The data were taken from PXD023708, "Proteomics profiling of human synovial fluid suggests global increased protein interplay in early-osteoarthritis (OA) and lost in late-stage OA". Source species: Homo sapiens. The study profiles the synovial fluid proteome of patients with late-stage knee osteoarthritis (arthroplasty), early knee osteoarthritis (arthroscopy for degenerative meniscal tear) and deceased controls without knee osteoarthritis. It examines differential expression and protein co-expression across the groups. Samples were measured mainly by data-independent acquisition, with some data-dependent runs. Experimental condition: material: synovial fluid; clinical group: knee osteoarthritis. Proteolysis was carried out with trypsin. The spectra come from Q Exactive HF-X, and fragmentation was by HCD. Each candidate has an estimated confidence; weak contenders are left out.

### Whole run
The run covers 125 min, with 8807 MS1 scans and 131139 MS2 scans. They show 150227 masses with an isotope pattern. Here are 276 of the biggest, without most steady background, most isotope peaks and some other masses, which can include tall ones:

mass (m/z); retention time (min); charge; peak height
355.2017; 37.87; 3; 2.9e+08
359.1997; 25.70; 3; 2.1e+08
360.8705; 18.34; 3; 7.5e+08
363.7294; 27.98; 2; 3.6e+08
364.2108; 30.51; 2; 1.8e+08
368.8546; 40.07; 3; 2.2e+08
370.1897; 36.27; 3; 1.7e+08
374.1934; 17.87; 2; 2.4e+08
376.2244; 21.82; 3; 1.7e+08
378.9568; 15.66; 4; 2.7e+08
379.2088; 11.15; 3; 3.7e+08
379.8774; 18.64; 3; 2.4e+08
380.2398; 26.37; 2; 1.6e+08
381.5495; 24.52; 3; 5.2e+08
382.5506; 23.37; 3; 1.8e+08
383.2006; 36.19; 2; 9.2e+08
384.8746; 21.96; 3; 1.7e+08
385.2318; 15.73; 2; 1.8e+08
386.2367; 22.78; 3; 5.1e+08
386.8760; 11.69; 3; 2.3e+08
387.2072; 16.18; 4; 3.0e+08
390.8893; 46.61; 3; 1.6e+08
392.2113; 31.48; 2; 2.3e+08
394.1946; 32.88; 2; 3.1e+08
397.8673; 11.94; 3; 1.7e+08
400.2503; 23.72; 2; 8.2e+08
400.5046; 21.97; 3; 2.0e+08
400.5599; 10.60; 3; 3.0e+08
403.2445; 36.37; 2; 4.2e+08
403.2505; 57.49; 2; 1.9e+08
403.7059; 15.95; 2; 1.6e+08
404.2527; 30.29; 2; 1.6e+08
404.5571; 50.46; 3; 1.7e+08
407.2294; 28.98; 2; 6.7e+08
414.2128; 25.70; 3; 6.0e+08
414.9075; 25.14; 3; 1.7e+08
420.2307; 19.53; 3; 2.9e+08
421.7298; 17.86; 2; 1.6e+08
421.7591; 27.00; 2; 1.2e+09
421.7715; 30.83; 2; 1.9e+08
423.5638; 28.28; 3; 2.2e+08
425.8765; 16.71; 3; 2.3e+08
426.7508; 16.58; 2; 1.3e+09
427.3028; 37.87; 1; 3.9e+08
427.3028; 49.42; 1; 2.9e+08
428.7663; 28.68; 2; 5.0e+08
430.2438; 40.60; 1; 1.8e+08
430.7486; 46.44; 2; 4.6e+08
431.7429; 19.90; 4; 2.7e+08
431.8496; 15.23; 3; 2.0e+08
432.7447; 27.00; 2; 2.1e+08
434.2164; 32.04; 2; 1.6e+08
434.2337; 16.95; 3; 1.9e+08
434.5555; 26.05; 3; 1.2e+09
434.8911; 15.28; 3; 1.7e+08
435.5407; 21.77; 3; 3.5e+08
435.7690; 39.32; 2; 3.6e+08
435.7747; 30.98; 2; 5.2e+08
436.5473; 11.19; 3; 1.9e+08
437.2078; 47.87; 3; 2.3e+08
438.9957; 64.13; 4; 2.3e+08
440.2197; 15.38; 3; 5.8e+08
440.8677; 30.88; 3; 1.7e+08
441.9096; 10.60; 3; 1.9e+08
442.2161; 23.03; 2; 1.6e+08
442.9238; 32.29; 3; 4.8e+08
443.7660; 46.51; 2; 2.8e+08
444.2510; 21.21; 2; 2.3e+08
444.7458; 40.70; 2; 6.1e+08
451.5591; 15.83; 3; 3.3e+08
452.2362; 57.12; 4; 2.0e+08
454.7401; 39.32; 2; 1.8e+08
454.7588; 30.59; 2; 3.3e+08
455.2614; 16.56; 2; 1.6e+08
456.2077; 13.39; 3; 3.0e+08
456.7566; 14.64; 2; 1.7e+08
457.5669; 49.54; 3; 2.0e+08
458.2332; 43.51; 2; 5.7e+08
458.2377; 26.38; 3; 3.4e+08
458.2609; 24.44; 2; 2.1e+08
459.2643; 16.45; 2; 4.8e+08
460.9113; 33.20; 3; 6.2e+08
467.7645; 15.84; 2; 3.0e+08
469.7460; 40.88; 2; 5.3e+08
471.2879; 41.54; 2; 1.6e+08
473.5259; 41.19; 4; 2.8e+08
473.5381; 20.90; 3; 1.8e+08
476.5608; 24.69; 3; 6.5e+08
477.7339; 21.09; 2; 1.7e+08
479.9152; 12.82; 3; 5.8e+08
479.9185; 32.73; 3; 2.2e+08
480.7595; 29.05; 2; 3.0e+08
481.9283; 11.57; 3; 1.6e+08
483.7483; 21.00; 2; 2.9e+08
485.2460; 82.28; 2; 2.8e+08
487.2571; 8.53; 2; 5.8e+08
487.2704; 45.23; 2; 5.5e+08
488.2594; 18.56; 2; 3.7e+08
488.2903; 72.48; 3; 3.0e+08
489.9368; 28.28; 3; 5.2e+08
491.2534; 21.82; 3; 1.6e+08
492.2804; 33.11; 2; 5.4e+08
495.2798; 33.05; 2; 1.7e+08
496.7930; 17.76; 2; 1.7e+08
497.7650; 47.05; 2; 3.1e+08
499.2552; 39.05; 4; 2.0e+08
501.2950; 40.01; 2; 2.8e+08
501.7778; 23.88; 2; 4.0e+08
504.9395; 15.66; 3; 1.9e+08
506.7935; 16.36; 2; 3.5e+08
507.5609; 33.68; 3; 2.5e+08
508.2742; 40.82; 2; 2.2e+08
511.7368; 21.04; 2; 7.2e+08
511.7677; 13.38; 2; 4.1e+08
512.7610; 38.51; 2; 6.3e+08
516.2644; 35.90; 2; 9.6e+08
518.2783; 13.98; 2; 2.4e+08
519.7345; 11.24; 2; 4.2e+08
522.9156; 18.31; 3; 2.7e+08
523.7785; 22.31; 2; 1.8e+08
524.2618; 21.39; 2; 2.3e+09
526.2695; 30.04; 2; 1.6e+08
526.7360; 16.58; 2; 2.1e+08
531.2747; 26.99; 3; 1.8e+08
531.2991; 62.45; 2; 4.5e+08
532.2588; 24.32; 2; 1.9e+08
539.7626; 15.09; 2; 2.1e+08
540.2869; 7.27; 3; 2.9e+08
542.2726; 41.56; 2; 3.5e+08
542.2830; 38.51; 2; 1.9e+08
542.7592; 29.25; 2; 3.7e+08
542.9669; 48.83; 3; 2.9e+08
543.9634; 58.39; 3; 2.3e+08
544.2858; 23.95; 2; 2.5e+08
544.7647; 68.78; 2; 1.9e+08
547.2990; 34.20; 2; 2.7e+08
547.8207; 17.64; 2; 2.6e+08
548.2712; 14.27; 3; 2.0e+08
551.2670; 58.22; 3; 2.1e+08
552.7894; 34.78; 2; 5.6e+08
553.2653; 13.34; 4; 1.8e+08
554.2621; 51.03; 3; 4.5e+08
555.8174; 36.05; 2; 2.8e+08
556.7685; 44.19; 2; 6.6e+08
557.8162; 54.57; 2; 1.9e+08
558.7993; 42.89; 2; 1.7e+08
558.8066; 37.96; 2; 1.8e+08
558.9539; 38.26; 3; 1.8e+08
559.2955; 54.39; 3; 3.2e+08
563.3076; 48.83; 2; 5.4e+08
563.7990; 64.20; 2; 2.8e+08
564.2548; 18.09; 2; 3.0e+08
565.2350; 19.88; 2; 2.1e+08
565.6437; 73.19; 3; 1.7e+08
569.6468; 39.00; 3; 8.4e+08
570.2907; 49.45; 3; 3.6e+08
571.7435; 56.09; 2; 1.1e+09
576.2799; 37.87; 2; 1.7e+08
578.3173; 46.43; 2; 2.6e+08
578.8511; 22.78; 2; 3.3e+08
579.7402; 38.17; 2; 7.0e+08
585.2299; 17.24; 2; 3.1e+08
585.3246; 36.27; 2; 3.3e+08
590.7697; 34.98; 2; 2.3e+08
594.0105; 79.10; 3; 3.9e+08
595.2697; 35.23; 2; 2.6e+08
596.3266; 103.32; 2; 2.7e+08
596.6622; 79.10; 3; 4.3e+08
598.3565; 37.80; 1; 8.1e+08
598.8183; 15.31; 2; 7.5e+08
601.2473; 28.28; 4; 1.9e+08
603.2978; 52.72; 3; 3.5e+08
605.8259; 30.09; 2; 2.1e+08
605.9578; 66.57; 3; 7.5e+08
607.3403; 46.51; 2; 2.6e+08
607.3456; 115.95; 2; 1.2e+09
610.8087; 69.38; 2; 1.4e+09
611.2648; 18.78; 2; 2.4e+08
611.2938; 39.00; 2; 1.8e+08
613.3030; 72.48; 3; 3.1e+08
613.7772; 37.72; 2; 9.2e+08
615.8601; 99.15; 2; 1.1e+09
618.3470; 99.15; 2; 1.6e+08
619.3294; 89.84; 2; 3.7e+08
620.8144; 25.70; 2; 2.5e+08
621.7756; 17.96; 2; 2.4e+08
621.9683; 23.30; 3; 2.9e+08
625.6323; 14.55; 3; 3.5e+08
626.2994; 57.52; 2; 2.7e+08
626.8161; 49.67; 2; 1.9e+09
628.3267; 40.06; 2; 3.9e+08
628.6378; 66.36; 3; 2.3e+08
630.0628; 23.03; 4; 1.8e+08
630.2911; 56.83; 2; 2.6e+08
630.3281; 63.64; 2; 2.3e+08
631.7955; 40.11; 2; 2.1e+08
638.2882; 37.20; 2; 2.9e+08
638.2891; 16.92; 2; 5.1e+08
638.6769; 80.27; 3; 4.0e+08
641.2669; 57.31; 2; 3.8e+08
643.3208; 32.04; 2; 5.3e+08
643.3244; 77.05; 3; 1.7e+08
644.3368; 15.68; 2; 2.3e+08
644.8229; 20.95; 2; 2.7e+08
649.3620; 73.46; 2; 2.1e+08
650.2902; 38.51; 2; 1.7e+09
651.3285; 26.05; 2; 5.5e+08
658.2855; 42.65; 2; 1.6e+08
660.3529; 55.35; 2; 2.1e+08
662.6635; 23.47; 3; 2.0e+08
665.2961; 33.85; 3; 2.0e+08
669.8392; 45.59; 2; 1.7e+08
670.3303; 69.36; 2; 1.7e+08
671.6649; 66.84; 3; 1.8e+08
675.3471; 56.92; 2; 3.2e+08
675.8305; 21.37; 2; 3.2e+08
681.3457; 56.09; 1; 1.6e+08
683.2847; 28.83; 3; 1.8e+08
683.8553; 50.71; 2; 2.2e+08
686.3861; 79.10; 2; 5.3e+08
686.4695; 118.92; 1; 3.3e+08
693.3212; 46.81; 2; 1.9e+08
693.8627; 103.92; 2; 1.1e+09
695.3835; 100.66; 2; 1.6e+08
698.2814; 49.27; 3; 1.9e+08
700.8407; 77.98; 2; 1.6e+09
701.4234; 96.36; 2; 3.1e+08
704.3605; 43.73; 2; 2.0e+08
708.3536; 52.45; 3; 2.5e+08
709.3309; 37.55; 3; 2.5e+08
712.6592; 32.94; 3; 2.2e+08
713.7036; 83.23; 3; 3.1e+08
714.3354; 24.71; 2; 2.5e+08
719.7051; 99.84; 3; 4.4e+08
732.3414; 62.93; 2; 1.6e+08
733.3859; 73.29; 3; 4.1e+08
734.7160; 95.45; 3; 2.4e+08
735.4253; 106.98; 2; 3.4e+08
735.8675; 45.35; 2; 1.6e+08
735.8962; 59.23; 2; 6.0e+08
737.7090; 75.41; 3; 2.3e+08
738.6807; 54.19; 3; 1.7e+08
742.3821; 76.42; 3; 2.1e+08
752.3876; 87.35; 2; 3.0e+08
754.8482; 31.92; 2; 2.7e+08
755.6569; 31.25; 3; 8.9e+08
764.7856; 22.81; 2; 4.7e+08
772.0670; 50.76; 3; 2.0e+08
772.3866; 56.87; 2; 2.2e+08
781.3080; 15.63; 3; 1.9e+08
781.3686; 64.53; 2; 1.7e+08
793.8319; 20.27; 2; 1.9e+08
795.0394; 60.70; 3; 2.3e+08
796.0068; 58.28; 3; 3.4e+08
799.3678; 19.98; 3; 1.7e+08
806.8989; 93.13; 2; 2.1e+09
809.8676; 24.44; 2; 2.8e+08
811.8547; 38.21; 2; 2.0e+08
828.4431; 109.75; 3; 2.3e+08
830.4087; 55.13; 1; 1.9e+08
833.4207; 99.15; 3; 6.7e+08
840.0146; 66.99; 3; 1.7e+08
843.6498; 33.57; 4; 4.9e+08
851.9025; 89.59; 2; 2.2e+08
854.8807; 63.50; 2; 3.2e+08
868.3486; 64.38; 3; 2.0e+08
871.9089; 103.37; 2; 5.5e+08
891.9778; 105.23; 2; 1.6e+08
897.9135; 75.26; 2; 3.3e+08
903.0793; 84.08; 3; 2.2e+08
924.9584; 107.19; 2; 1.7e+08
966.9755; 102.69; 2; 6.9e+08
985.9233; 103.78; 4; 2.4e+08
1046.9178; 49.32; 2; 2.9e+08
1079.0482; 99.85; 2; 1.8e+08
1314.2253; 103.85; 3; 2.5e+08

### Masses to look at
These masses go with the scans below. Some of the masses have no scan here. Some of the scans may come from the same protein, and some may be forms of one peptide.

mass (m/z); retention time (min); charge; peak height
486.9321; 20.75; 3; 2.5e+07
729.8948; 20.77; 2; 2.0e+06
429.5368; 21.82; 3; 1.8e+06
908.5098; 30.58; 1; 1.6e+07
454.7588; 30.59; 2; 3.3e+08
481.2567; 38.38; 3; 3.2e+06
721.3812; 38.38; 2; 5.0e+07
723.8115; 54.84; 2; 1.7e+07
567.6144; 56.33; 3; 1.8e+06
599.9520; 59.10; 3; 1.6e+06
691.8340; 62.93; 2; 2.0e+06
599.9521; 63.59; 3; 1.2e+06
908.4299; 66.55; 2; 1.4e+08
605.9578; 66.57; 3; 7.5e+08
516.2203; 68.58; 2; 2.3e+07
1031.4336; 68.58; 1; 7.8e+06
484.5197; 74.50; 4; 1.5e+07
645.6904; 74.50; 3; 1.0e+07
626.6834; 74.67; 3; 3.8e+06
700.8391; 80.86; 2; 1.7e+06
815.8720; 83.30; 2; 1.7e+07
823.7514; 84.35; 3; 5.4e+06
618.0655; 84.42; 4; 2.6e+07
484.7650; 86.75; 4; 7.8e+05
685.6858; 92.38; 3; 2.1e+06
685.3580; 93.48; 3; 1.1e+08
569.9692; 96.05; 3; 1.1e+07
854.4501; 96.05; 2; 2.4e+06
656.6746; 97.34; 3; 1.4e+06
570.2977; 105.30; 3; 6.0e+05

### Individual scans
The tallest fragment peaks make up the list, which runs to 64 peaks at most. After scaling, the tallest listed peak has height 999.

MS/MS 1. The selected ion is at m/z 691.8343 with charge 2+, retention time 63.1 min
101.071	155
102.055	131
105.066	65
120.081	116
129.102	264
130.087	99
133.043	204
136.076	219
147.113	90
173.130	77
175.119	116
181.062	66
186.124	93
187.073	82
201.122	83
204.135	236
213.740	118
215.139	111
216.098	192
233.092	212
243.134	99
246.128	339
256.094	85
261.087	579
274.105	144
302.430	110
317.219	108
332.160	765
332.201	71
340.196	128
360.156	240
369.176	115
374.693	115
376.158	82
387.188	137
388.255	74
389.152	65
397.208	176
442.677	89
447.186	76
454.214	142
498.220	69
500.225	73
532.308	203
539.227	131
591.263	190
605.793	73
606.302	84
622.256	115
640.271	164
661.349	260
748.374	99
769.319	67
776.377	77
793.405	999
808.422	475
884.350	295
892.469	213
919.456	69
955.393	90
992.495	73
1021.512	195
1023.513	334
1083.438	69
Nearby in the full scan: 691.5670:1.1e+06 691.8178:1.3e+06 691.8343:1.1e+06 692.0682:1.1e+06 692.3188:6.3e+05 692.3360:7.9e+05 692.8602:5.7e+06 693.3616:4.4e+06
Best match: D[Dehydrated]YVSQFEGSALGK
Probability correct: 90%
Competing matches: nothing close
Labelled peaks: 147.113: y1, 204.135: y2, 317.219: y3, 388.255: y4, 532.308: y6, 661.349: y7, 808.422: y8, 1023.513: y10, 261.087: b2, 360.156: b3, 447.186: b4, 129.102: y1-H2O, 130.087: y1-NH3, 186.124: y2-H2O, 919.456: y9-NH3, 233.092: a2, 332.160: a3, 216.098: internal-GSA, 256.094: internal-EGS-H2O, 274.105: internal-EGS, 101.071: Imm-Q, 102.055: Imm-E, 120.081: Imm-F, 136.076: Imm-Y

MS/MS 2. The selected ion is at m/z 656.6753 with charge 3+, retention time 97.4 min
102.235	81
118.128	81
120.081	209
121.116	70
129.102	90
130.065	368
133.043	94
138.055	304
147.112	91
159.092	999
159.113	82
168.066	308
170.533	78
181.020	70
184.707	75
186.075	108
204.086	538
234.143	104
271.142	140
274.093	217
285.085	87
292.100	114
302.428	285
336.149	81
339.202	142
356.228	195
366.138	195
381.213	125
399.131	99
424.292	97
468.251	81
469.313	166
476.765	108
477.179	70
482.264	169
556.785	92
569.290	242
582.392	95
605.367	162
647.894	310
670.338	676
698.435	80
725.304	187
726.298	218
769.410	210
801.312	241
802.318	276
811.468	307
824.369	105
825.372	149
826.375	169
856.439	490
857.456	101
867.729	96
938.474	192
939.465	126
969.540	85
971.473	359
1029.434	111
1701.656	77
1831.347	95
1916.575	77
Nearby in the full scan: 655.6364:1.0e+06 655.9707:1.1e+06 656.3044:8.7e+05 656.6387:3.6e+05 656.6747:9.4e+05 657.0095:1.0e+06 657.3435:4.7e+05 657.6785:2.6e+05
Best match: NLKLLDNWDSVTSTFSK
Probability correct: 99%
Competing matches: nothing close
Labelled peaks: 147.112: y1, 234.143: y2, 381.213: y3, 482.264: y4, 569.290: y5, 670.338: y6, 769.410: y7, 856.439: y8, 971.473: y9, 356.228: b3, 469.313: b4, 582.392: b5, 811.468: b7, 556.785: b9(2+), 129.102: y1-H2O, 339.202: b3-NH3, 120.081: Imm-F, 159.092: Imm-W

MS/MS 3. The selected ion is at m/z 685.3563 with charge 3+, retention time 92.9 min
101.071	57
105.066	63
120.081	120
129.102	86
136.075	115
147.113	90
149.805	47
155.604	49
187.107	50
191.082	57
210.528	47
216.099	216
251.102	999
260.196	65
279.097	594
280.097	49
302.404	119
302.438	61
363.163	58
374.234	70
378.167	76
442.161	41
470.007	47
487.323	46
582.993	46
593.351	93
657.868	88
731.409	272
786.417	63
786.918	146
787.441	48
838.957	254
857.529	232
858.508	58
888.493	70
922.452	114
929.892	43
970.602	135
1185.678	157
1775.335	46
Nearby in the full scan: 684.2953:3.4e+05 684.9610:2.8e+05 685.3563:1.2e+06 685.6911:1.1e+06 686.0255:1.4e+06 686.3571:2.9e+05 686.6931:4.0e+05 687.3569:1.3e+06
Best match: DYVSQFEGSALGK[Carbamidomethyl]QLNLK
Probability correct: 70%
Competing matches: nothing close
Labelled peaks: 147.113: y1, 260.196: y2, 374.234: y3, 487.323: y4, 857.529: y7, 970.602: y8, 1185.678: y11, 593.351: y11(2+), 657.868: y12(2+), 731.409: y13(2+), 838.957: y15(2+), 888.493: y16(2+), 279.097: b2, 378.167: b3, 129.102: y1-H2O, 786.417: y14-H2O(2+), 786.918: y14-NH3(2+), 251.102: a2, 187.107: internal-VS, 216.099: internal-SQ, 363.163: internal-SQF, 101.071: Imm-Q, 120.081: Imm-F, 136.075: Imm-Y

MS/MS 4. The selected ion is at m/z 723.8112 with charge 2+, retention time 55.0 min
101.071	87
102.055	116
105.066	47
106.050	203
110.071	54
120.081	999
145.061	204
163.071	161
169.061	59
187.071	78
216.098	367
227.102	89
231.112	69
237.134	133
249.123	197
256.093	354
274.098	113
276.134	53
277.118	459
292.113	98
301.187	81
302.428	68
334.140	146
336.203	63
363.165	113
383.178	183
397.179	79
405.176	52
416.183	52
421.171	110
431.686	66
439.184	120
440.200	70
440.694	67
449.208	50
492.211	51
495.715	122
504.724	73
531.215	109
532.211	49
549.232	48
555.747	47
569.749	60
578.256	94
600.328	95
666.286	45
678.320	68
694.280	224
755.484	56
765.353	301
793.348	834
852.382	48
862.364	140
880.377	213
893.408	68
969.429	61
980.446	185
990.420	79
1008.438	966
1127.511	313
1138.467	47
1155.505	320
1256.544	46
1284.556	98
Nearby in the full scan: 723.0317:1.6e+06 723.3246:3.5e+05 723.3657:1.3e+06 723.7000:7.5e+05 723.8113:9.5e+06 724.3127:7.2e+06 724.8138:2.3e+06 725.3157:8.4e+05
Best match: DSGRDYVSQFEGS
Probability correct: 99%
Competing matches: nothing close
Labelled peaks: 106.050: y1, 163.071: y2, 292.113: y3, 439.184: y4, 666.286: y12(2+), 416.183: b4, 531.215: b5, 694.280: b6, 793.348: b7, 397.179: b7(2+), 880.377: b8, 440.694: b8(2+), 1008.438: b9, 504.724: b9(2+), 1155.505: b10, 578.256: b10(2+), 1284.556: b11, 145.061: y2-H2O, 421.171: y4-H2O, 549.232: y5-H2O, 862.364: b8-H2O, 431.686: b8-H2O(2+), 990.420: b9-H2O, 495.715: b9-H2O(2+), 1138.467: b10-NH3, 569.749: b10-NH3(2+), 765.353: a7, 852.382: a8, 980.446: a9, 1127.511: a10, 169.061: internal-EG-H2O, 187.071: internal-EG, 216.098: internal-SQ, 249.123: internal-FE-CO, 276.134: internal-QF, 277.118: internal-FE, 334.140: internal-FEG, 363.165: internal-SQF, 405.176: internal-QFE, 492.211: internal-SQFE, 101.071: Imm-Q, 102.055: Imm-E, 120.081: Imm-F

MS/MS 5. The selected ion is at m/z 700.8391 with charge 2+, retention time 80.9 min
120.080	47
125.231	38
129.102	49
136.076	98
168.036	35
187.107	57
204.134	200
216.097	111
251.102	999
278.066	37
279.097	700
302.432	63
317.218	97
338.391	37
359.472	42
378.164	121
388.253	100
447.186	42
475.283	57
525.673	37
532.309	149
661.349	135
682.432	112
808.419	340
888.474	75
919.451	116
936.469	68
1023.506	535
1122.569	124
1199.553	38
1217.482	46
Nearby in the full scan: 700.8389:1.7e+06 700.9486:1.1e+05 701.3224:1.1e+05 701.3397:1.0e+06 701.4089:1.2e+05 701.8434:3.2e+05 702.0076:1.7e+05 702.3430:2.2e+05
Against scan 1, the neutral mass is about 18.01 Da heavier. The peaks in common include scan 1's y2, y3, y4, y6, y7, y8 and y10. Moved by the same mass: scan 1's b2 to 279.097, b3 to 378.164.
Best match: DYVSQFEGSALGK
Probability correct: 99%
Competing matches: nothing close
Labelled peaks: 204.134: y2, 317.218: y3, 388.253: y4, 475.283: y5, 532.309: y6, 661.349: y7, 808.419: y8, 936.469: y9, 1023.506: y10, 1122.569: y11, 279.097: b2, 378.164: b3, 129.102: y1-H2O, 187.107: y2-NH3, 919.451: y9-NH3, 447.186: b4-H2O, 251.102: a2, 216.097: internal-SQ, 120.080: Imm-F, 136.076: Imm-Y

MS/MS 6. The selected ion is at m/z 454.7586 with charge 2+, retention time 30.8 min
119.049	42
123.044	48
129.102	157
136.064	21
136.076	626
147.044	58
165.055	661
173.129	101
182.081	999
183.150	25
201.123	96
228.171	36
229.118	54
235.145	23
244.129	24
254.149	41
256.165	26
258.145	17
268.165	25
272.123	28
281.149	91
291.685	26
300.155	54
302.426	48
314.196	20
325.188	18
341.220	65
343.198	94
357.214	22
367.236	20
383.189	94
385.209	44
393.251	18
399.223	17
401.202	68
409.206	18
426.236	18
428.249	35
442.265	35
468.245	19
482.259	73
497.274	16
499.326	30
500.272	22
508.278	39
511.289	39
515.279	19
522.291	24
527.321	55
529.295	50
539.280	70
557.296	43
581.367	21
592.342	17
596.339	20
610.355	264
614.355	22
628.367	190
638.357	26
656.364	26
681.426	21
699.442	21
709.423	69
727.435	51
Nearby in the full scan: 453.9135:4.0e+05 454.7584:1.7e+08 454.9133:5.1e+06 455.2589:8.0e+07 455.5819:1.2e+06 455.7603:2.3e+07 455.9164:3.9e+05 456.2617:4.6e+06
Best match: VKDLATVY
Probability correct: 95%
Competing matches: nothing close
Labelled peaks: 182.081: y1, 281.149: y2, 228.171: b2, 343.198: b3, 527.321: b5, 628.367: b6, 727.435: b7, 325.188: b3-H2O, 610.355: b6-H2O, 709.423: b7-H2O, 499.326: a5, 699.442: a7, 173.129: internal-TV-CO, 201.123: internal-TV, 229.118: internal-DL, 244.129: internal-KD, 300.155: internal-DLA, 357.214: internal-KDL, 401.202: internal-DLAT, 428.249: internal-KDLA, 136.076: Imm-Y

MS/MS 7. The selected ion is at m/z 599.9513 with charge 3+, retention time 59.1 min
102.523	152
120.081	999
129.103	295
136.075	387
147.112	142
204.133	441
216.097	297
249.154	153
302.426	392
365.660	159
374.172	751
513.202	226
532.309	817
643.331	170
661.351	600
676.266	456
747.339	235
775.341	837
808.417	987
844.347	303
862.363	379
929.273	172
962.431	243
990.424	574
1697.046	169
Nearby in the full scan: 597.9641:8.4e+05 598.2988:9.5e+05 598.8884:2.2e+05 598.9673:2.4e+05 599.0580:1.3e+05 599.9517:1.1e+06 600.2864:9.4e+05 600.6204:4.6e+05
Best match: D[Dehydrated]SGRDYVSQFEGSALGK
Probability correct: 35%
Competing matches: DSGRD[Dehydrated]YVSQFEGSALGK - 35%; DS[Dehydrated]GRDYVSQFEGSALGK - 20%
Same sequence; the site is what is uncertain.
Labelled peaks (first sequence): 147.112: y1, 204.133: y2, 532.309: y6, 661.351: y7, 808.417: y8, 513.202: b5, 676.266: b6, 775.341: b7, 862.363: b8, 990.424: b9, 129.103: y1-H2O, 844.347: b8-H2O, 747.339: a7, 962.431: a9, 216.097: internal-SQ, 120.081: Imm-F, 136.075: Imm-Y

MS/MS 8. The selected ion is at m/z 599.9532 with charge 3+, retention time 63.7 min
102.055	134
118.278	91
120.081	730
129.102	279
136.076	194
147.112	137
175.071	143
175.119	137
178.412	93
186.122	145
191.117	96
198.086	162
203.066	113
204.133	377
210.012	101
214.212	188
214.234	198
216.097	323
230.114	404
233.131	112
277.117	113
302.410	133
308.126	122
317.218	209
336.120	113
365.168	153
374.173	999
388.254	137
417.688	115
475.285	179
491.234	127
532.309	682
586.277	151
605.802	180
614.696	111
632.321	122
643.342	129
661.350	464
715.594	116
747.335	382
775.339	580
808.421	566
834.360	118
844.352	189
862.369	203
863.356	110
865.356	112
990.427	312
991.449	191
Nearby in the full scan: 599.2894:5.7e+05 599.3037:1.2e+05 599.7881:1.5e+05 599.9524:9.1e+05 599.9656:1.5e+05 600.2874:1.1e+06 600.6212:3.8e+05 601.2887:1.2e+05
Relative to scan 1, the neutral mass is about 415.18 Da heavier. Recurring here: scan 1's y1, y2, y3, y4, y6, y7 and y8. Moved by the same mass: that scan's b3 to 775.339 (b7 here), b4 to 862.369 (b8 here).
Best match: DSGRD[Dehydrated]YVSQFEGSALGK
Probability correct: 65%
Competing matches: D[Dehydrated]SGRDYVSQFEGSALGK - 10%; DS[Dehydrated]GRDYVSQFEGSALGK - 5%
Same sequence; the site is what is uncertain.
Labelled peaks (first sequence): 147.112: y1, 204.133: y2, 317.218: y3, 388.254: y4, 475.285: y5, 532.309: y6, 661.350: y7, 808.421: y8, 203.066: b2, 775.339: b7, 862.369: b8, 990.427: b9, 129.102: y1-H2O, 186.122: y2-H2O, 643.342: y7-H2O, 844.352: b8-H2O, 175.071: a2, 198.086: internal-SQ-H2O, 216.097: internal-SQ, 277.117: internal-FE, 102.055: Imm-E, 120.081: Imm-F, 136.076: Imm-Y

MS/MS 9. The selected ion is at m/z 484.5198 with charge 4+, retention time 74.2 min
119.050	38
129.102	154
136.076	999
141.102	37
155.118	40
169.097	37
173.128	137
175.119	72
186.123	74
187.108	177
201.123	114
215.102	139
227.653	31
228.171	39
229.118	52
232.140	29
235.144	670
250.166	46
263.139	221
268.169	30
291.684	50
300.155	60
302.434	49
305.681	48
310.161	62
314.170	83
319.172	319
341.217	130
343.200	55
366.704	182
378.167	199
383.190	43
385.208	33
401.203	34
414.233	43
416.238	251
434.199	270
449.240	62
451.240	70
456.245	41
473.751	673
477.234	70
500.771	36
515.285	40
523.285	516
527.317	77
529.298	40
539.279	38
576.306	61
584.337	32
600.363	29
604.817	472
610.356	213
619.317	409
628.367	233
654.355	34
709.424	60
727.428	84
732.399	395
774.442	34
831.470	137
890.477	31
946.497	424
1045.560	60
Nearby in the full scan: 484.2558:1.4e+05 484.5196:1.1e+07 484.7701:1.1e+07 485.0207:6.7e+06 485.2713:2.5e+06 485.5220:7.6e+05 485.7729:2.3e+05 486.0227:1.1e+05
Relative to scan 6, this peptide measures about 1026.55 Da heavier. Shared peaks include scan 6's b2, b3, b5, b6 and b7.
Best match: VKDLATVYVDVLK[Carbamidomethyl]DSGR
Probability correct: 90%
Competing matches: nothing close
Labelled peaks: 175.119: y1, 232.140: y2, 319.172: y3, 434.199: y4, 619.317: y5, 310.161: y5(2+), 732.399: y6, 366.704: y6(2+), 831.470: y7, 416.238: y7(2+), 946.497: y8, 473.751: y8(2+), 1045.560: y9, 523.285: y9(2+), 604.817: y10(2+), 654.355: y11(2+), 228.171: b2, 343.200: b3, 527.317: b5, 628.367: b6, 727.428: b7, 610.356: b6-H2O, 305.681: b6-H2O(2+), 709.424: b7-H2O, 173.128: internal-TV-CO, 187.108: internal-VD-CO, 201.123: internal-TV, 215.102: internal-VD, 229.118: internal-DL, 235.144: internal-VY-CO, 263.139: internal-VY, 300.155: internal-DLA, 314.170: internal-VDV, 378.167: internal-YVD, 401.203: internal-DLAT, 414.233: internal-LK[Carbamidomethyl]D, 477.234: internal-VYVD, 136.076: Imm-Y

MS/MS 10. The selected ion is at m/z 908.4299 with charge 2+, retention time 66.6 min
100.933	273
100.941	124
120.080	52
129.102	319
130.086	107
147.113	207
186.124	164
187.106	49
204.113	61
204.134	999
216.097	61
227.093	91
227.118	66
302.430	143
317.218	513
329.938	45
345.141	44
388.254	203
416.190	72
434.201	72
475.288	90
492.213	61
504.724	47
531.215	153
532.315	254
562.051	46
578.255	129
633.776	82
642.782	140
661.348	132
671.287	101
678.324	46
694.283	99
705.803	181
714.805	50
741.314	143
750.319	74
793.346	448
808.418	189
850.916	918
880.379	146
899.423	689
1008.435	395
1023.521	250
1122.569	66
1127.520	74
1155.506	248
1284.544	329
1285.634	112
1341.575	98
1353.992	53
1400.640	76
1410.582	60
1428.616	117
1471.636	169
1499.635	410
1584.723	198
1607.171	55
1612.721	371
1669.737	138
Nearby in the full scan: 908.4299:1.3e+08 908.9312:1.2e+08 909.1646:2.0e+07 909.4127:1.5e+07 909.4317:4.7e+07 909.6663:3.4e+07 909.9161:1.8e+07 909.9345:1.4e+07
Relative to scan 4, this peptide measures about 369.24 Da heavier. Recurring here: scan 4's b6, b7, b8, b9, b9(2+), b10, b10(2+) and b11. Moved by the same mass, divided by the ion's charge: that scan's y1 to 475.288 (y5 here), y2 to 532.315 (y6 here), y3 to 661.348 (y7 here), y4 to 808.418 (y8 here), y12(2+) to 850.916 (y16(2+) here).
Best match: DSGRDYVSQFEGSALGK
Probability correct: 99%
Competing matches: nothing close
Labelled peaks: 147.113: y1, 204.134: y2, 317.218: y3, 388.254: y4, 475.288: y5, 532.315: y6, 661.348: y7, 808.418: y8, 1023.521: y10, 1122.569: y11, 1285.634: y12, 850.916: y16(2+), 416.190: b4, 531.215: b5, 694.283: b6, 793.346: b7, 880.379: b8, 1008.435: b9, 504.724: b9(2+), 1155.506: b10, 578.255: b10(2+), 1284.544: b11, 642.782: b11(2+), 1341.575: b12, 671.287: b12(2+), 1428.616: b13, 714.805: b13(2+), 1499.635: b14, 750.319: b14(2+), 1612.721: b15, 1669.737: b16, 129.102: y1-H2O, 130.086: y1-NH3, 186.124: y2-H2O, 187.106: y2-NH3, 633.776: b11-H2O(2+), 1410.582: b13-H2O, 705.803: b13-H2O(2+), 741.314: b14-H2O(2+), 1471.636: a14, 1584.723: a15, 899.423: parent-H2O(2+), 216.097: internal-SQ, 345.141: internal-EGSA, 120.080: Imm-F

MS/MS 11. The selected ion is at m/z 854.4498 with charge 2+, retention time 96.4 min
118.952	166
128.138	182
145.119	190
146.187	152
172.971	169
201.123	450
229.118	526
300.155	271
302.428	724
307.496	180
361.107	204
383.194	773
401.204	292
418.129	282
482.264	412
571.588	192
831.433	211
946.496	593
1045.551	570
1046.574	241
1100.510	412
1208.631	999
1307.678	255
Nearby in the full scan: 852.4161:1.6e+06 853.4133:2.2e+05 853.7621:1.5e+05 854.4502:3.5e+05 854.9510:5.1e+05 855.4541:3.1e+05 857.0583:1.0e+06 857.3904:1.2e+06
Best match: DLATVYVDVLK[Carbamidomethyl]DSGR
Probability correct: 35%
Competing matches: nothing close
Labelled peaks: 946.496: y8, 1045.551: y9, 1208.631: y10, 1307.678: y11, 229.118: b2, 300.155: b3, 401.204: b4, 383.194: b4-H2O, 482.264: b5-H2O, 201.123: a2

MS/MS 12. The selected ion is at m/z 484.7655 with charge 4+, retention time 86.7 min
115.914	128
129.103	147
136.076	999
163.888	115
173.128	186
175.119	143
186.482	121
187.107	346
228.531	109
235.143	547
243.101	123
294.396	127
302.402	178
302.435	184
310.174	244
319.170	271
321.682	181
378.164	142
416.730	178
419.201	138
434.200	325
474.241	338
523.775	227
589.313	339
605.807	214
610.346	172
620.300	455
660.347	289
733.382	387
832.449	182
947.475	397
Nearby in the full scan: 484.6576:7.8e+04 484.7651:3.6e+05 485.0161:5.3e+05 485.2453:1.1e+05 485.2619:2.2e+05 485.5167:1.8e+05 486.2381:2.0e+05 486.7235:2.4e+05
Against scan 9, this peptide measures about 0.98 Da heavier. The peaks in common include that scan's y1, y3 and y4. Shifted by that mass, divided by the ion's charge: scan 9's y5 to 620.300, y6 to 733.382, y7 to 832.449, y7(2+) to 416.730, y8 to 947.475.
Best match: VKDLATVYVDVLK[Carboxymethyl]DSGR
Probability correct: 75%
Competing matches: nothing close
Labelled peaks: 175.119: y1, 319.170: y3, 434.200: y4, 620.300: y5, 733.382: y6, 832.449: y7, 416.730: y7(2+), 947.475: y8, 474.241: y8(2+), 523.775: y9(2+), 378.164: internal-YVD, 136.076: Imm-Y

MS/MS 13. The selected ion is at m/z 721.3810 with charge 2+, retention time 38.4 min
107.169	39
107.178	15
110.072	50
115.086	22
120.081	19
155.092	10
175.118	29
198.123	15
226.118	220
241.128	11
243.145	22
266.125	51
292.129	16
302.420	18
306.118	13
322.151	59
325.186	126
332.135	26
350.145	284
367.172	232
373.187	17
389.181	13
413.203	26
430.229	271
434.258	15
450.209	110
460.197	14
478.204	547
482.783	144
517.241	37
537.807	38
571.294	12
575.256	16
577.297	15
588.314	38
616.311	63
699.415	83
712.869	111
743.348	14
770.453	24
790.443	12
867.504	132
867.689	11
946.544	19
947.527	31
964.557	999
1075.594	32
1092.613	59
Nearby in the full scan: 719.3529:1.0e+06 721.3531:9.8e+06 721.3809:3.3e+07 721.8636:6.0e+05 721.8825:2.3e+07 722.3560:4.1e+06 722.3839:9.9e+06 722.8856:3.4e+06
Best match: [Gln->pyro-Glu]-QTHQPPAPNSLIR
Probability correct: 99%
Competing matches: nothing close
Labelled peaks: 175.118: y1, 699.415: y6, 770.453: y7, 867.504: y8, 434.258: y8(2+), 964.557: y9, 482.783: y9(2+), 1092.613: y10, 350.145: b3, 478.204: b4, 575.256: b5, 743.348: b7, 946.544: y9-H2O, 947.527: y9-NH3, 1075.594: y10-NH3, 537.807: y10-H2O(2+), 332.135: b3-H2O, 460.197: b4-H2O, 322.151: a3, 450.209: a4, 712.869: parent-NH3(2+), 198.123: internal-QP-CO, 226.118: internal-QP, 266.125: internal-HQ, 367.172: internal-THQ, 110.072: Imm-H

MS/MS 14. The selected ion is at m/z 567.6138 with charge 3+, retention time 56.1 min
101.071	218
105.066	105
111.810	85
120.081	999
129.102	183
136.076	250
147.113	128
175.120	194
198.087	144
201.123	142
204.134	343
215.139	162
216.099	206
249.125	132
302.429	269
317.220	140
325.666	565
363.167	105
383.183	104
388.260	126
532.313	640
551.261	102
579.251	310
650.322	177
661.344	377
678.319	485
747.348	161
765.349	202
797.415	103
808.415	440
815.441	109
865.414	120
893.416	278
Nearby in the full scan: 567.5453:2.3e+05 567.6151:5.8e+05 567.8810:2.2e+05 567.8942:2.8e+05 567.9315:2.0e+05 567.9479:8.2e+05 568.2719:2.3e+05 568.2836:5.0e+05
Against scan 10, this peptide measures about 115.03 Da lighter. Shared peaks include that scan's y1, y2, y3, y4, y6, y7 and y8. Moved by the same mass: scan 10's b6 to 579.251 (b5 here), b7 to 678.319 (b6 here), b8 to 765.349 (b7 here), b9 to 893.416 (b8 here).
Best match: SGRDYVSQFEGSALGK
Probability correct: 99%
Competing matches: nothing close
Labelled peaks: 147.113: y1, 204.134: y2, 317.220: y3, 388.260: y4, 532.313: y6, 661.344: y7, 808.415: y8, 579.251: b5, 678.319: b6, 765.349: b7, 383.183: b7(2+), 893.416: b8, 129.102: y1-H2O, 747.348: b7-H2O, 551.261: a5, 650.322: a6, 865.414: a8, 198.087: internal-SQ-H2O, 216.099: internal-SQ, 363.167: internal-SQF, 101.071: Imm-Q, 120.081: Imm-F, 136.076: Imm-Y

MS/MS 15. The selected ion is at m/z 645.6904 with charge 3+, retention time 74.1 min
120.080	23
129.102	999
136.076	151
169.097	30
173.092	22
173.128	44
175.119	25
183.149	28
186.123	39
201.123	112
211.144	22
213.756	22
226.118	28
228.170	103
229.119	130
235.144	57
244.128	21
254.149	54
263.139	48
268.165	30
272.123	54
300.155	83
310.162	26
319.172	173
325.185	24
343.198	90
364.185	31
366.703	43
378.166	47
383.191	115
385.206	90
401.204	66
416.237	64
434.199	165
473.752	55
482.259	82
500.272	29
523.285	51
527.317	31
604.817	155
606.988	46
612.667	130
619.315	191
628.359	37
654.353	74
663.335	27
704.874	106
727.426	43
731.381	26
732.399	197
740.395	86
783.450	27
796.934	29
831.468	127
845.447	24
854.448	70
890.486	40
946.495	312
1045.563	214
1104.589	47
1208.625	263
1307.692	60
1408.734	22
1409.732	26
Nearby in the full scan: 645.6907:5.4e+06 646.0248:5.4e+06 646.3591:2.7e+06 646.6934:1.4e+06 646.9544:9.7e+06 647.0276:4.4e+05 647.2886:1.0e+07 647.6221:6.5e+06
The same neutral mass as scan 9, at another charge and at about the same time. Shared peaks include that scan's y7, y7(2+), y8, y8(2+), y9, y9(2+), y10(2+) and y11(2+).
Best match: VKDLATVYVDVLK[Carbamidomethyl]DSGR
Probability correct: 90%
Competing matches: nothing close
Labelled peaks: 175.119: y1, 319.172: y3, 434.199: y4, 619.315: y5, 310.162: y5(2+), 732.399: y6, 366.703: y6(2+), 831.468: y7, 416.237: y7(2+), 946.495: y8, 473.752: y8(2+), 1045.563: y9, 523.285: y9(2+), 1208.625: y10, 604.817: y10(2+), 1307.692: y11, 654.353: y11(2+), 1408.734: y12, 704.874: y12(2+), 740.395: y13(2+), 796.934: y14(2+), 854.448: y15(2+), 612.667: y16(3+), 228.170: b2, 343.198: b3, 527.317: b5, 628.359: b6, 727.426: b7, 1104.589: b10, 731.381: y13-H2O(2+), 845.447: y15-H2O(2+), 211.144: b2-NH3, 325.185: b3-H2O, 173.092: internal-AT, 173.128: internal-TV-CO, 201.123: internal-TV, 229.119: internal-DL, 235.144: internal-VY-CO, 244.128: internal-KD, 263.139: internal-VY, 300.155: internal-DLA, 364.185: internal-TVY, 378.166: internal-YVD, 401.204: internal-DLAT, 136.076: Imm-Y, 1409.732: y12+i

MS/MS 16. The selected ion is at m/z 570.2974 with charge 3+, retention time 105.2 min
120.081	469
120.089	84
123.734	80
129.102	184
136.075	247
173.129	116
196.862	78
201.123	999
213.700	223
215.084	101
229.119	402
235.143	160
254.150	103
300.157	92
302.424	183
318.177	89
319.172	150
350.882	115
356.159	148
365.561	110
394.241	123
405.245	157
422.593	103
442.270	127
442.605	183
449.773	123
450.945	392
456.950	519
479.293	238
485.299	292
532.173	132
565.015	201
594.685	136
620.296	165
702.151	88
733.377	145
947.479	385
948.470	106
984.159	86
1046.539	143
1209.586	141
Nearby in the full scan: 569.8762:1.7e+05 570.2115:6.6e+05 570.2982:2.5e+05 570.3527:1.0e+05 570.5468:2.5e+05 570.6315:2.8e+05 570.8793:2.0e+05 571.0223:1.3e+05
Best match: DLATVYVDVLK[Carboxymethyl]DSGR
Probability correct: 75%
Competing matches: nothing close
Labelled peaks: 319.172: y3, 620.296: y5, 733.377: y6, 947.479: y8, 1046.539: y9, 229.119: b2, 300.157: b3, 201.123: a2, 136.075: Imm-Y

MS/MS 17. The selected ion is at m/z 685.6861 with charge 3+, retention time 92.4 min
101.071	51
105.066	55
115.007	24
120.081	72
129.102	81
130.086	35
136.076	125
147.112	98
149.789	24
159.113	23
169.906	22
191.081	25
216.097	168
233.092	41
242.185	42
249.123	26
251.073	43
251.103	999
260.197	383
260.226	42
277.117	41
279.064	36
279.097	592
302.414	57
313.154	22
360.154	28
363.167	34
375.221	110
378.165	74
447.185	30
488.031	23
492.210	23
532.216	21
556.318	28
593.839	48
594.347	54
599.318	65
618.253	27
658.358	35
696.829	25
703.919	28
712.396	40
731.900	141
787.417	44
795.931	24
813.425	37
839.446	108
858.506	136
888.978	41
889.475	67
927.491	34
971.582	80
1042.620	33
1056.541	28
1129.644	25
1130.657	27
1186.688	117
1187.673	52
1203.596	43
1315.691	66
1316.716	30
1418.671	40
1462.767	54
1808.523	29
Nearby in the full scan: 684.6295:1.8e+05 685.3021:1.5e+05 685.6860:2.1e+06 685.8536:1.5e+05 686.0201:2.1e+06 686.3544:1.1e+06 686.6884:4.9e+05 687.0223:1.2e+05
Against scan 5, this peptide measures about 654.37 Da heavier. The peaks in common include scan 5's b2 and b3. Moved by the same mass: that scan's y2 to 858.506 (y7 here), y3 to 971.582 (y8 here), y4 to 1042.620 (y9 here), y5 to 1129.644 (y10 here), y6 to 1186.688 (y11 here).
Best match: DYVSQFEGSALGK[Carboxymethyl]QLNLK
Probability correct: 70%
Competing matches: nothing close
Labelled peaks: 147.112: y1, 260.197: y2, 858.506: y7, 971.582: y8, 1042.620: y9, 1129.644: y10, 1186.688: y11, 593.839: y11(2+), 658.358: y12(2+), 1462.767: y13, 731.900: y13(2+), 795.931: y14(2+), 839.446: y15(2+), 888.978: y16(2+), 279.097: b2, 378.165: b3, 129.102: y1-H2O, 130.086: y1-NH3, 242.185: y2-H2O, 556.318: y10-H2O(2+), 787.417: y14-NH3(2+), 360.154: b3-H2O, 447.185: b4-H2O, 251.103: a2, 216.097: internal-SQ, 249.123: internal-FE-CO, 277.117: internal-FE, 363.167: internal-SQF, 492.210: internal-SQFE, 101.071: Imm-Q, 120.081: Imm-F, 136.076: Imm-Y, 889.475: y16(2+)+i

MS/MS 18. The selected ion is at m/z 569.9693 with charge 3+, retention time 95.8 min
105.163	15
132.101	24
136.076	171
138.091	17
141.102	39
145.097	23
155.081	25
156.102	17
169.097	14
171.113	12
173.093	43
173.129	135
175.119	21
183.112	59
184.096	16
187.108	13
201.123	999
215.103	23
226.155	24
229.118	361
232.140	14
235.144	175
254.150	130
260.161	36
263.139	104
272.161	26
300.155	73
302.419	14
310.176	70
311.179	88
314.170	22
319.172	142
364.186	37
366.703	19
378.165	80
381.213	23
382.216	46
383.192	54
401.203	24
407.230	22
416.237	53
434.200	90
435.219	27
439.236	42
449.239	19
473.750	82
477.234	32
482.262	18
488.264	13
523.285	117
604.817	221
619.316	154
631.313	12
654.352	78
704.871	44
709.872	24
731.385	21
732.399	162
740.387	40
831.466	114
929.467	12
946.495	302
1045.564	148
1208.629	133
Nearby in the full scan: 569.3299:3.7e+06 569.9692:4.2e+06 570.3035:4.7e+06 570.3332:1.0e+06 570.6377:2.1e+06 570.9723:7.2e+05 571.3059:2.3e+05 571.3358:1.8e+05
Against scan 15, this peptide measures about 227.16 Da lighter. The peaks in common include scan 15's y8(2+), y9, y9(2+), y10, y10(2+), y11(2+), y12(2+) and y13(2+). Shifted by that mass: that scan's b5 to 300.155 (b3 here), b6 to 401.203 (b4 here).
Best match: DLATVYVDVLK[Carbamidomethyl]DSGR
Probability correct: 90%
Competing matches: nothing close
Labelled peaks: 175.119: y1, 232.140: y2, 319.172: y3, 434.200: y4, 619.316: y5, 732.399: y6, 366.703: y6(2+), 831.466: y7, 416.237: y7(2+), 946.495: y8, 473.750: y8(2+), 1045.564: y9, 523.285: y9(2+), 1208.629: y10, 604.817: y10(2+), 654.352: y11(2+), 704.871: y12(2+), 740.387: y13(2+), 229.118: b2, 300.155: b3, 401.203: b4, 407.230: y7-H2O(2+), 929.467: y8-NH3, 731.385: y13-H2O(2+), 383.192: b4-H2O, 482.262: b5-H2O, 201.123: a2, 272.161: a3, 145.097: internal-AT-CO, 155.081: internal-AT-H2O, 173.093: internal-AT, 187.108: internal-VD-CO, 215.103: internal-VD, 235.144: internal-VY-CO, 263.139: internal-VY, 314.170: internal-VDV, 364.186: internal-TVY, 378.165: internal-YVD, 477.234: internal-VYVD, 136.076: Imm-Y

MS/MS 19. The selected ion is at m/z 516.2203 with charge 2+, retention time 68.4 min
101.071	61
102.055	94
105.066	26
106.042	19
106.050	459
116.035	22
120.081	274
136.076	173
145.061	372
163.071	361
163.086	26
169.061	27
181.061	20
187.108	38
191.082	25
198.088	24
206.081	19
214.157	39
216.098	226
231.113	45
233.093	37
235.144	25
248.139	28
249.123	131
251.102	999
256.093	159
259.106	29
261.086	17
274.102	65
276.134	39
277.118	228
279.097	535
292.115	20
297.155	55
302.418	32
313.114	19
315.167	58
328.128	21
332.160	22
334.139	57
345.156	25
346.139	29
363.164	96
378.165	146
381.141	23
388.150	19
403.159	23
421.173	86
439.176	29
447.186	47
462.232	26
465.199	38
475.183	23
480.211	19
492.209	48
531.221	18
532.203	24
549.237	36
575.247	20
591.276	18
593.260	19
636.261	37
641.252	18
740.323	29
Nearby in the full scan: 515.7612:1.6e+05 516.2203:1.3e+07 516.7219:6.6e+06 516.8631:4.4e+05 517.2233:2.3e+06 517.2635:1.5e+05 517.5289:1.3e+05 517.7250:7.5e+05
Relative to scan 5, this peptide measures about 369.24 Da lighter. Recurring here: that scan's b2 and b3. Shifted by that mass: that scan's y5 to 106.050 (y1 here), y6 to 163.071 (y2 here), y7 to 292.115 (y3 here), y8 to 439.176 (y4 here).
Best match: DYVSQFEGS
Probability correct: 99%
Competing matches: nothing close
Labelled peaks: 106.050: y1, 163.071: y2, 292.115: y3, 439.176: y4, 279.097: b2, 378.165: b3, 465.199: b4, 593.260: b5, 740.323: b6, 145.061: y2-H2O, 274.102: y3-H2O, 421.173: y4-H2O, 549.237: y5-H2O, 636.261: y6-H2O, 261.086: b2-H2O, 447.186: b4-H2O, 575.247: b5-H2O, 251.102: a2, 187.108: internal-VS, 198.088: internal-SQ-H2O, 216.098: internal-SQ, 248.139: internal-QF-CO, 249.123: internal-FE-CO, 259.106: internal-FE-H2O, 276.134: internal-QF, 277.118: internal-FE, 297.155: internal-VSQ-H2O, 315.167: internal-VSQ, 334.139: internal-FEG, 345.156: internal-SQF-H2O, 363.164: internal-SQF, 462.232: internal-VSQF, 492.209: internal-SQFE, 101.071: Imm-Q, 102.055: Imm-E, 120.081: Imm-F, 136.076: Imm-Y

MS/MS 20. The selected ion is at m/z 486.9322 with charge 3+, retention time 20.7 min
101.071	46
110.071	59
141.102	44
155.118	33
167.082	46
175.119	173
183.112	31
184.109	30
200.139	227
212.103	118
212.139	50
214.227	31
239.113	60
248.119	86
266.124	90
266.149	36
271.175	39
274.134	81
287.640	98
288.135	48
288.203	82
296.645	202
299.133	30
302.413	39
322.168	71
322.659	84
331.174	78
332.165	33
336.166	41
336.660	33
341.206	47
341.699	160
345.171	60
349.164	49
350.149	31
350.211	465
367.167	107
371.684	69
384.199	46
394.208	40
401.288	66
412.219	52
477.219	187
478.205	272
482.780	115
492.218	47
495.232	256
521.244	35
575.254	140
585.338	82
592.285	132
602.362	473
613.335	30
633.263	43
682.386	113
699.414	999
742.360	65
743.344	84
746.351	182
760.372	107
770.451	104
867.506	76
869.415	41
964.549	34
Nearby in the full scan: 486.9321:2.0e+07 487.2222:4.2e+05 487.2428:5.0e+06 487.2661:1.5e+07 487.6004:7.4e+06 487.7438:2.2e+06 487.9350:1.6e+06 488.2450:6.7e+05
Against scan 13, this peptide measures about 17.03 Da heavier. Recurring here: scan 13's y1, y6, y7, y8, y9 and y9(2+). Moved by the same mass: that scan's b3 to 367.167, b4 to 495.232, b5 to 592.285, b7 to 760.372.
Best match: QTHQPPAPNSLIR
Probability correct: 99%
Competing matches: nothing close
Labelled peaks: 175.119: y1, 288.203: y2, 401.288: y3, 602.362: y5, 699.414: y6, 350.211: y6(2+), 770.451: y7, 867.506: y8, 964.549: y9, 482.780: y9(2+), 367.167: b3, 495.232: b4, 248.119: b4(2+), 592.285: b5, 296.645: b5(2+), 345.171: b6(2+), 760.372: b7, 271.175: y2-NH3, 585.338: y5-NH3, 682.386: y6-NH3, 341.206: y6-H2O(2+), 341.699: y6-NH3(2+), 212.103: b2-H2O, 349.164: b3-H2O, 350.149: b3-NH3, 477.219: b4-H2O, 478.205: b4-NH3, 239.113: b4-H2O(2+), 575.254: b5-NH3, 287.640: b5-H2O(2+), 288.135: b5-NH3(2+), 336.166: b6-H2O(2+), 336.660: b6-NH3(2+), 742.360: b7-H2O, 743.344: b7-NH3, 371.684: b7-H2O(2+), 521.244: b10-NH3(2+), 101.071: a1, 266.124: internal-HQ, 266.149: internal-PPA, 299.133: internal-PNS, 394.208: internal-QPPA, 412.219: internal-PNSL, 110.071: Imm-H

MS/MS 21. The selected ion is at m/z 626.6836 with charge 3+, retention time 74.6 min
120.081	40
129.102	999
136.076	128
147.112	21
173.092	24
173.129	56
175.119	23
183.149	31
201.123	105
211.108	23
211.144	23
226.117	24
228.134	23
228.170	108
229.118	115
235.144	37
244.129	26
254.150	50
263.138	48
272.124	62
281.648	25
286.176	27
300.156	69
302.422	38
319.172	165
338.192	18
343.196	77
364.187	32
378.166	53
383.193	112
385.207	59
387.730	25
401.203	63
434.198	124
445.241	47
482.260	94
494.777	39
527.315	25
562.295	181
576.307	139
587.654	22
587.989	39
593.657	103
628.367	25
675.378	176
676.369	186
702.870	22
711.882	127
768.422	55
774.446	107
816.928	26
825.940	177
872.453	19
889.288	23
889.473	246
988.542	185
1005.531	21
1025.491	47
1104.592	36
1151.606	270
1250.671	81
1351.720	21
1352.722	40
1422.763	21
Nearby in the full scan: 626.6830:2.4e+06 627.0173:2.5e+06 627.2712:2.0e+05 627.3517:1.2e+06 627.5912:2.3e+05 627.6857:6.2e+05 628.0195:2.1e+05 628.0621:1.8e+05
Relative to scan 15, this peptide measures about 57.02 Da lighter. Shared peaks include that scan's b2, b3, b5, b6, b10, y1, y3 and y4. Shifted by that mass, divided by the ion's charge: scan 15's y5 to 562.295, y5(2+) to 281.648, y6 to 675.378, y6(2+) to 338.192, y7 to 774.446.
Best match: VKDLATVYVDVLKDSGR
Probability correct: 99%
Competing matches: nothing close
Labelled peaks: 175.119: y1, 319.172: y3, 434.198: y4, 562.295: y5, 281.648: y5(2+), 675.378: y6, 338.192: y6(2+), 774.446: y7, 387.730: y7(2+), 889.473: y8, 445.241: y8(2+), 988.542: y9, 494.777: y9(2+), 1151.606: y10, 576.307: y10(2+), 1250.671: y11, 1351.720: y12, 676.369: y12(2+), 1422.763: y13, 711.882: y13(2+), 768.422: y14(2+), 825.940: y15(2+), 593.657: y16(3+), 228.170: b2, 343.196: b3, 527.315: b5, 628.367: b6, 1104.592: b10, 872.453: y8-NH3, 702.870: y13-H2O(2+), 816.928: y15-H2O(2+), 211.144: b2-NH3, 173.092: internal-AT, 173.129: internal-TV-CO, 201.123: internal-TV, 229.118: internal-DL, 235.144: internal-VY-CO, 244.129: internal-KD, 263.138: internal-VY, 286.176: internal-LAT, 300.156: internal-DLA, 364.187: internal-TVY, 378.166: internal-YVD, 401.203: internal-DLAT, 136.076: Imm-Y

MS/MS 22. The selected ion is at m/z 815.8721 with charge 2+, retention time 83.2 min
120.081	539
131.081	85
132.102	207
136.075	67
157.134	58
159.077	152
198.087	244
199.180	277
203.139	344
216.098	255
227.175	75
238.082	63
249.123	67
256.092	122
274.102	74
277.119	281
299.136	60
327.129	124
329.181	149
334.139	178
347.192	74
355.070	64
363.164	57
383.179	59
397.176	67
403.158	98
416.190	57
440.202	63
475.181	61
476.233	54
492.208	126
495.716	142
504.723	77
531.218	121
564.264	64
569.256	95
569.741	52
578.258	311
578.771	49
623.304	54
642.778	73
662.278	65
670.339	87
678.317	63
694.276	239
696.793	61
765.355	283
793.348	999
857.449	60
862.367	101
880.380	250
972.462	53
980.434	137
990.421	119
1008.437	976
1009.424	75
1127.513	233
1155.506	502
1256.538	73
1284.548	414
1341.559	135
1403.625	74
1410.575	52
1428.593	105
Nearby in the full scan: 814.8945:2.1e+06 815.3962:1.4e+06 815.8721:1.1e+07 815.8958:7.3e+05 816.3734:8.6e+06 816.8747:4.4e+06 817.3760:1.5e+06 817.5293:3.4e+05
Against scan 4, this peptide measures about 184.12 Da heavier. Recurring here: scan 4's b7, b7(2+), b8, b9, b9(2+), b10, b10(2+) and b11. Moved by the same mass: that scan's y2 to 347.192 (y4 here), y3 to 476.233 (y5 here), y4 to 623.304 (y6 here).
Best match: DSGRDYVSQFEGSAL
Probability correct: 99%
Competing matches: nothing close
Labelled peaks: 132.102: y1, 203.139: y2, 347.192: y4, 476.233: y5, 623.304: y6, 416.190: b4, 531.218: b5, 694.276: b6, 793.348: b7, 397.176: b7(2+), 880.380: b8, 1008.437: b9, 504.723: b9(2+), 1155.506: b10, 578.258: b10(2+), 1284.548: b11, 642.778: b11(2+), 1341.559: b12, 1428.593: b13, 329.181: y4-H2O, 862.367: b8-H2O, 990.421: b9-H2O, 495.716: b9-H2O(2+), 569.256: b10-H2O(2+), 569.741: b10-NH3(2+), 662.278: b12-H2O(2+), 765.355: a7, 1127.513: a10, 131.081: internal-SA-CO, 159.077: internal-SA, 198.087: internal-SQ-H2O, 216.098: internal-SQ, 249.123: internal-FE-CO, 256.092: internal-EGS-H2O, 274.102: internal-EGS, 277.119: internal-FE, 334.139: internal-FEG, 363.164: internal-SQF, 492.208: internal-SQFE, 120.081: Imm-F, 136.075: Imm-Y

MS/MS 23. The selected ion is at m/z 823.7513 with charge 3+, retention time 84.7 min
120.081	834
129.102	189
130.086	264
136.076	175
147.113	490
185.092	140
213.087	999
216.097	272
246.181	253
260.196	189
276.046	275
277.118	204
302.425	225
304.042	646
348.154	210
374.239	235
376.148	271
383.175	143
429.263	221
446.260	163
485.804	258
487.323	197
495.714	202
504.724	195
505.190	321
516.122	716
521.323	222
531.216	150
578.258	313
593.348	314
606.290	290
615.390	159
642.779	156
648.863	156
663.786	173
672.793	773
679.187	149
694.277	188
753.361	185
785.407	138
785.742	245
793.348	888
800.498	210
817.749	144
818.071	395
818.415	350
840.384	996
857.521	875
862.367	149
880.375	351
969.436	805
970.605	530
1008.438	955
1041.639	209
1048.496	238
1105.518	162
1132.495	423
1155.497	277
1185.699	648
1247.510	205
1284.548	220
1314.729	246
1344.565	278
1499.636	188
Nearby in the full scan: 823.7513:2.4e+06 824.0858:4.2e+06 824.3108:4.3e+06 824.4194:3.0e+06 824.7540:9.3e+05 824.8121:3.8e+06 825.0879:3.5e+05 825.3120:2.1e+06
Against scan 10, the neutral mass is about 653.39 Da heavier. Recurring here: scan 10's b9, b9(2+), b10, b10(2+), b11, b11(2+), b14 and y1. Moved by the same mass: that scan's y2 to 857.521 (y7 here), y3 to 970.605 (y8 here), y4 to 1041.639 (y9 here), y6 to 1185.699 (y11 here), y7 to 1314.729 (y12 here).
Best match: DSGRDYVSQFEGSALGK[Carbamidomethyl]QLNLK
Probability correct: 90%
Competing matches: nothing close
Labelled peaks: 147.113: y1, 260.196: y2, 374.239: y3, 487.323: y4, 615.390: y5, 800.498: y6, 857.521: y7, 429.263: y7(2+), 970.605: y8, 485.804: y8(2+), 1041.639: y9, 521.323: y9(2+), 1185.699: y11, 593.348: y11(2+), 1314.729: y12, 785.407: y21(3+), 531.216: b5, 694.277: b6, 793.348: b7, 880.375: b8, 1008.438: b9, 504.724: b9(2+), 1155.497: b10, 578.258: b10(2+), 1284.548: b11, 642.779: b11(2+), 1499.636: b14, 1048.496: b19(2+), 1105.518: b20(2+), 129.102: y1-H2O, 130.086: y1-NH3, 648.863: y12-H2O(2+), 862.367: b8-H2O, 495.714: b9-H2O(2+), 817.749: parent-H2O(3+), 818.071: parent-NH3(3+), 216.097: internal-SQ, 277.118: internal-FE, 120.081: Imm-F, 136.076: Imm-Y, 785.742: y21(3+)+i

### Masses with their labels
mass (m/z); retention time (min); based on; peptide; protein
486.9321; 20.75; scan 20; QTHQPPAPNSLIR; C1QC
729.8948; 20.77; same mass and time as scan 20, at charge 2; QTHQPPAPNSLIR; C1QC
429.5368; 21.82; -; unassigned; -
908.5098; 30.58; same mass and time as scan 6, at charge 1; VKDLATVY; APOA1
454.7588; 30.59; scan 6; VKDLATVY; APOA1
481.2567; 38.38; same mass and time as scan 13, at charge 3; [Gln->pyro-Glu]-QTHQPPAPNSLIR; C1QC
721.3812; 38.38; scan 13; [Gln->pyro-Glu]-QTHQPPAPNSLIR; C1QC
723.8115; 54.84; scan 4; DSGRDYVSQFEGS; APOA1
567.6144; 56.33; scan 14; SGRDYVSQFEGSALGK; APOA1
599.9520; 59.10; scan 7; D[Dehydrated]SGRDYVSQFEGSALGK (site uncertain); APOA1
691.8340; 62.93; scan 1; D[Dehydrated]YVSQFEGSALGK; APOA1
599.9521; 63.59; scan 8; DSGRD[Dehydrated]YVSQFEGSALGK (site uncertain); APOA1
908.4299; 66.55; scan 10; DSGRDYVSQFEGSALGK; APOA1
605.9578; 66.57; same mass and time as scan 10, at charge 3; DSGRDYVSQFEGSALGK; APOA1
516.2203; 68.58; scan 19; DYVSQFEGS; APOA1
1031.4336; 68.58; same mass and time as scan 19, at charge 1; DYVSQFEGS; APOA1
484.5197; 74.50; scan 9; VKDLATVYVDVLK[Carbamidomethyl]DSGR; APOA1
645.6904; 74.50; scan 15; VKDLATVYVDVLK[Carbamidomethyl]DSGR; APOA1
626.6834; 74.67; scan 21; VKDLATVYVDVLKDSGR; APOA1
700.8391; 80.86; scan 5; DYVSQFEGSALGK; APOA1
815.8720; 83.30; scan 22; DSGRDYVSQFEGSAL; APOA1
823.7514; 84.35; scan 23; DSGRDYVSQFEGSALGK[Carbamidomethyl]QLNLK; APOA1
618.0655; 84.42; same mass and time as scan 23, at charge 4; DSGRDYVSQFEGSALGK[Carbamidomethyl]QLNLK; APOA1
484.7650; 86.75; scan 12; VKDLATVYVDVLK[Carboxymethyl]DSGR (uncertain); APOA1, if the peptide is right
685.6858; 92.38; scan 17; DYVSQFEGSALGK[Carboxymethyl]QLNLK (uncertain); APOA1, if the peptide is right
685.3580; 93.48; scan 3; DYVSQFEGSALGK[Carbamidomethyl]QLNLK (uncertain); APOA1, if the peptide is right
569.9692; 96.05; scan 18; DLATVYVDVLK[Carbamidomethyl]DSGR; APOA1
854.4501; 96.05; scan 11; DLATVYVDVLK[Carbamidomethyl]DSGR (only a guess); APOA1, if the peptide is right
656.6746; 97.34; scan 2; NLKLLDNWDSVTSTFSK; APOA1
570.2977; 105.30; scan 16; DLATVYVDVLK[Carboxymethyl]DSGR (uncertain); APOA1, if the peptide is right

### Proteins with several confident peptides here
- Scans 1, 2, 4, 5, 6, 7, 8, 9, 10, 14, 15, 18, 19, 21, 22 and 23: 11 peptides of Apolipoprotein A-I (APOA1, P02647). These scans cover residues 35-83 of its 267 residues. Scans 3, 11, 12, 16 and 17 may belong here too.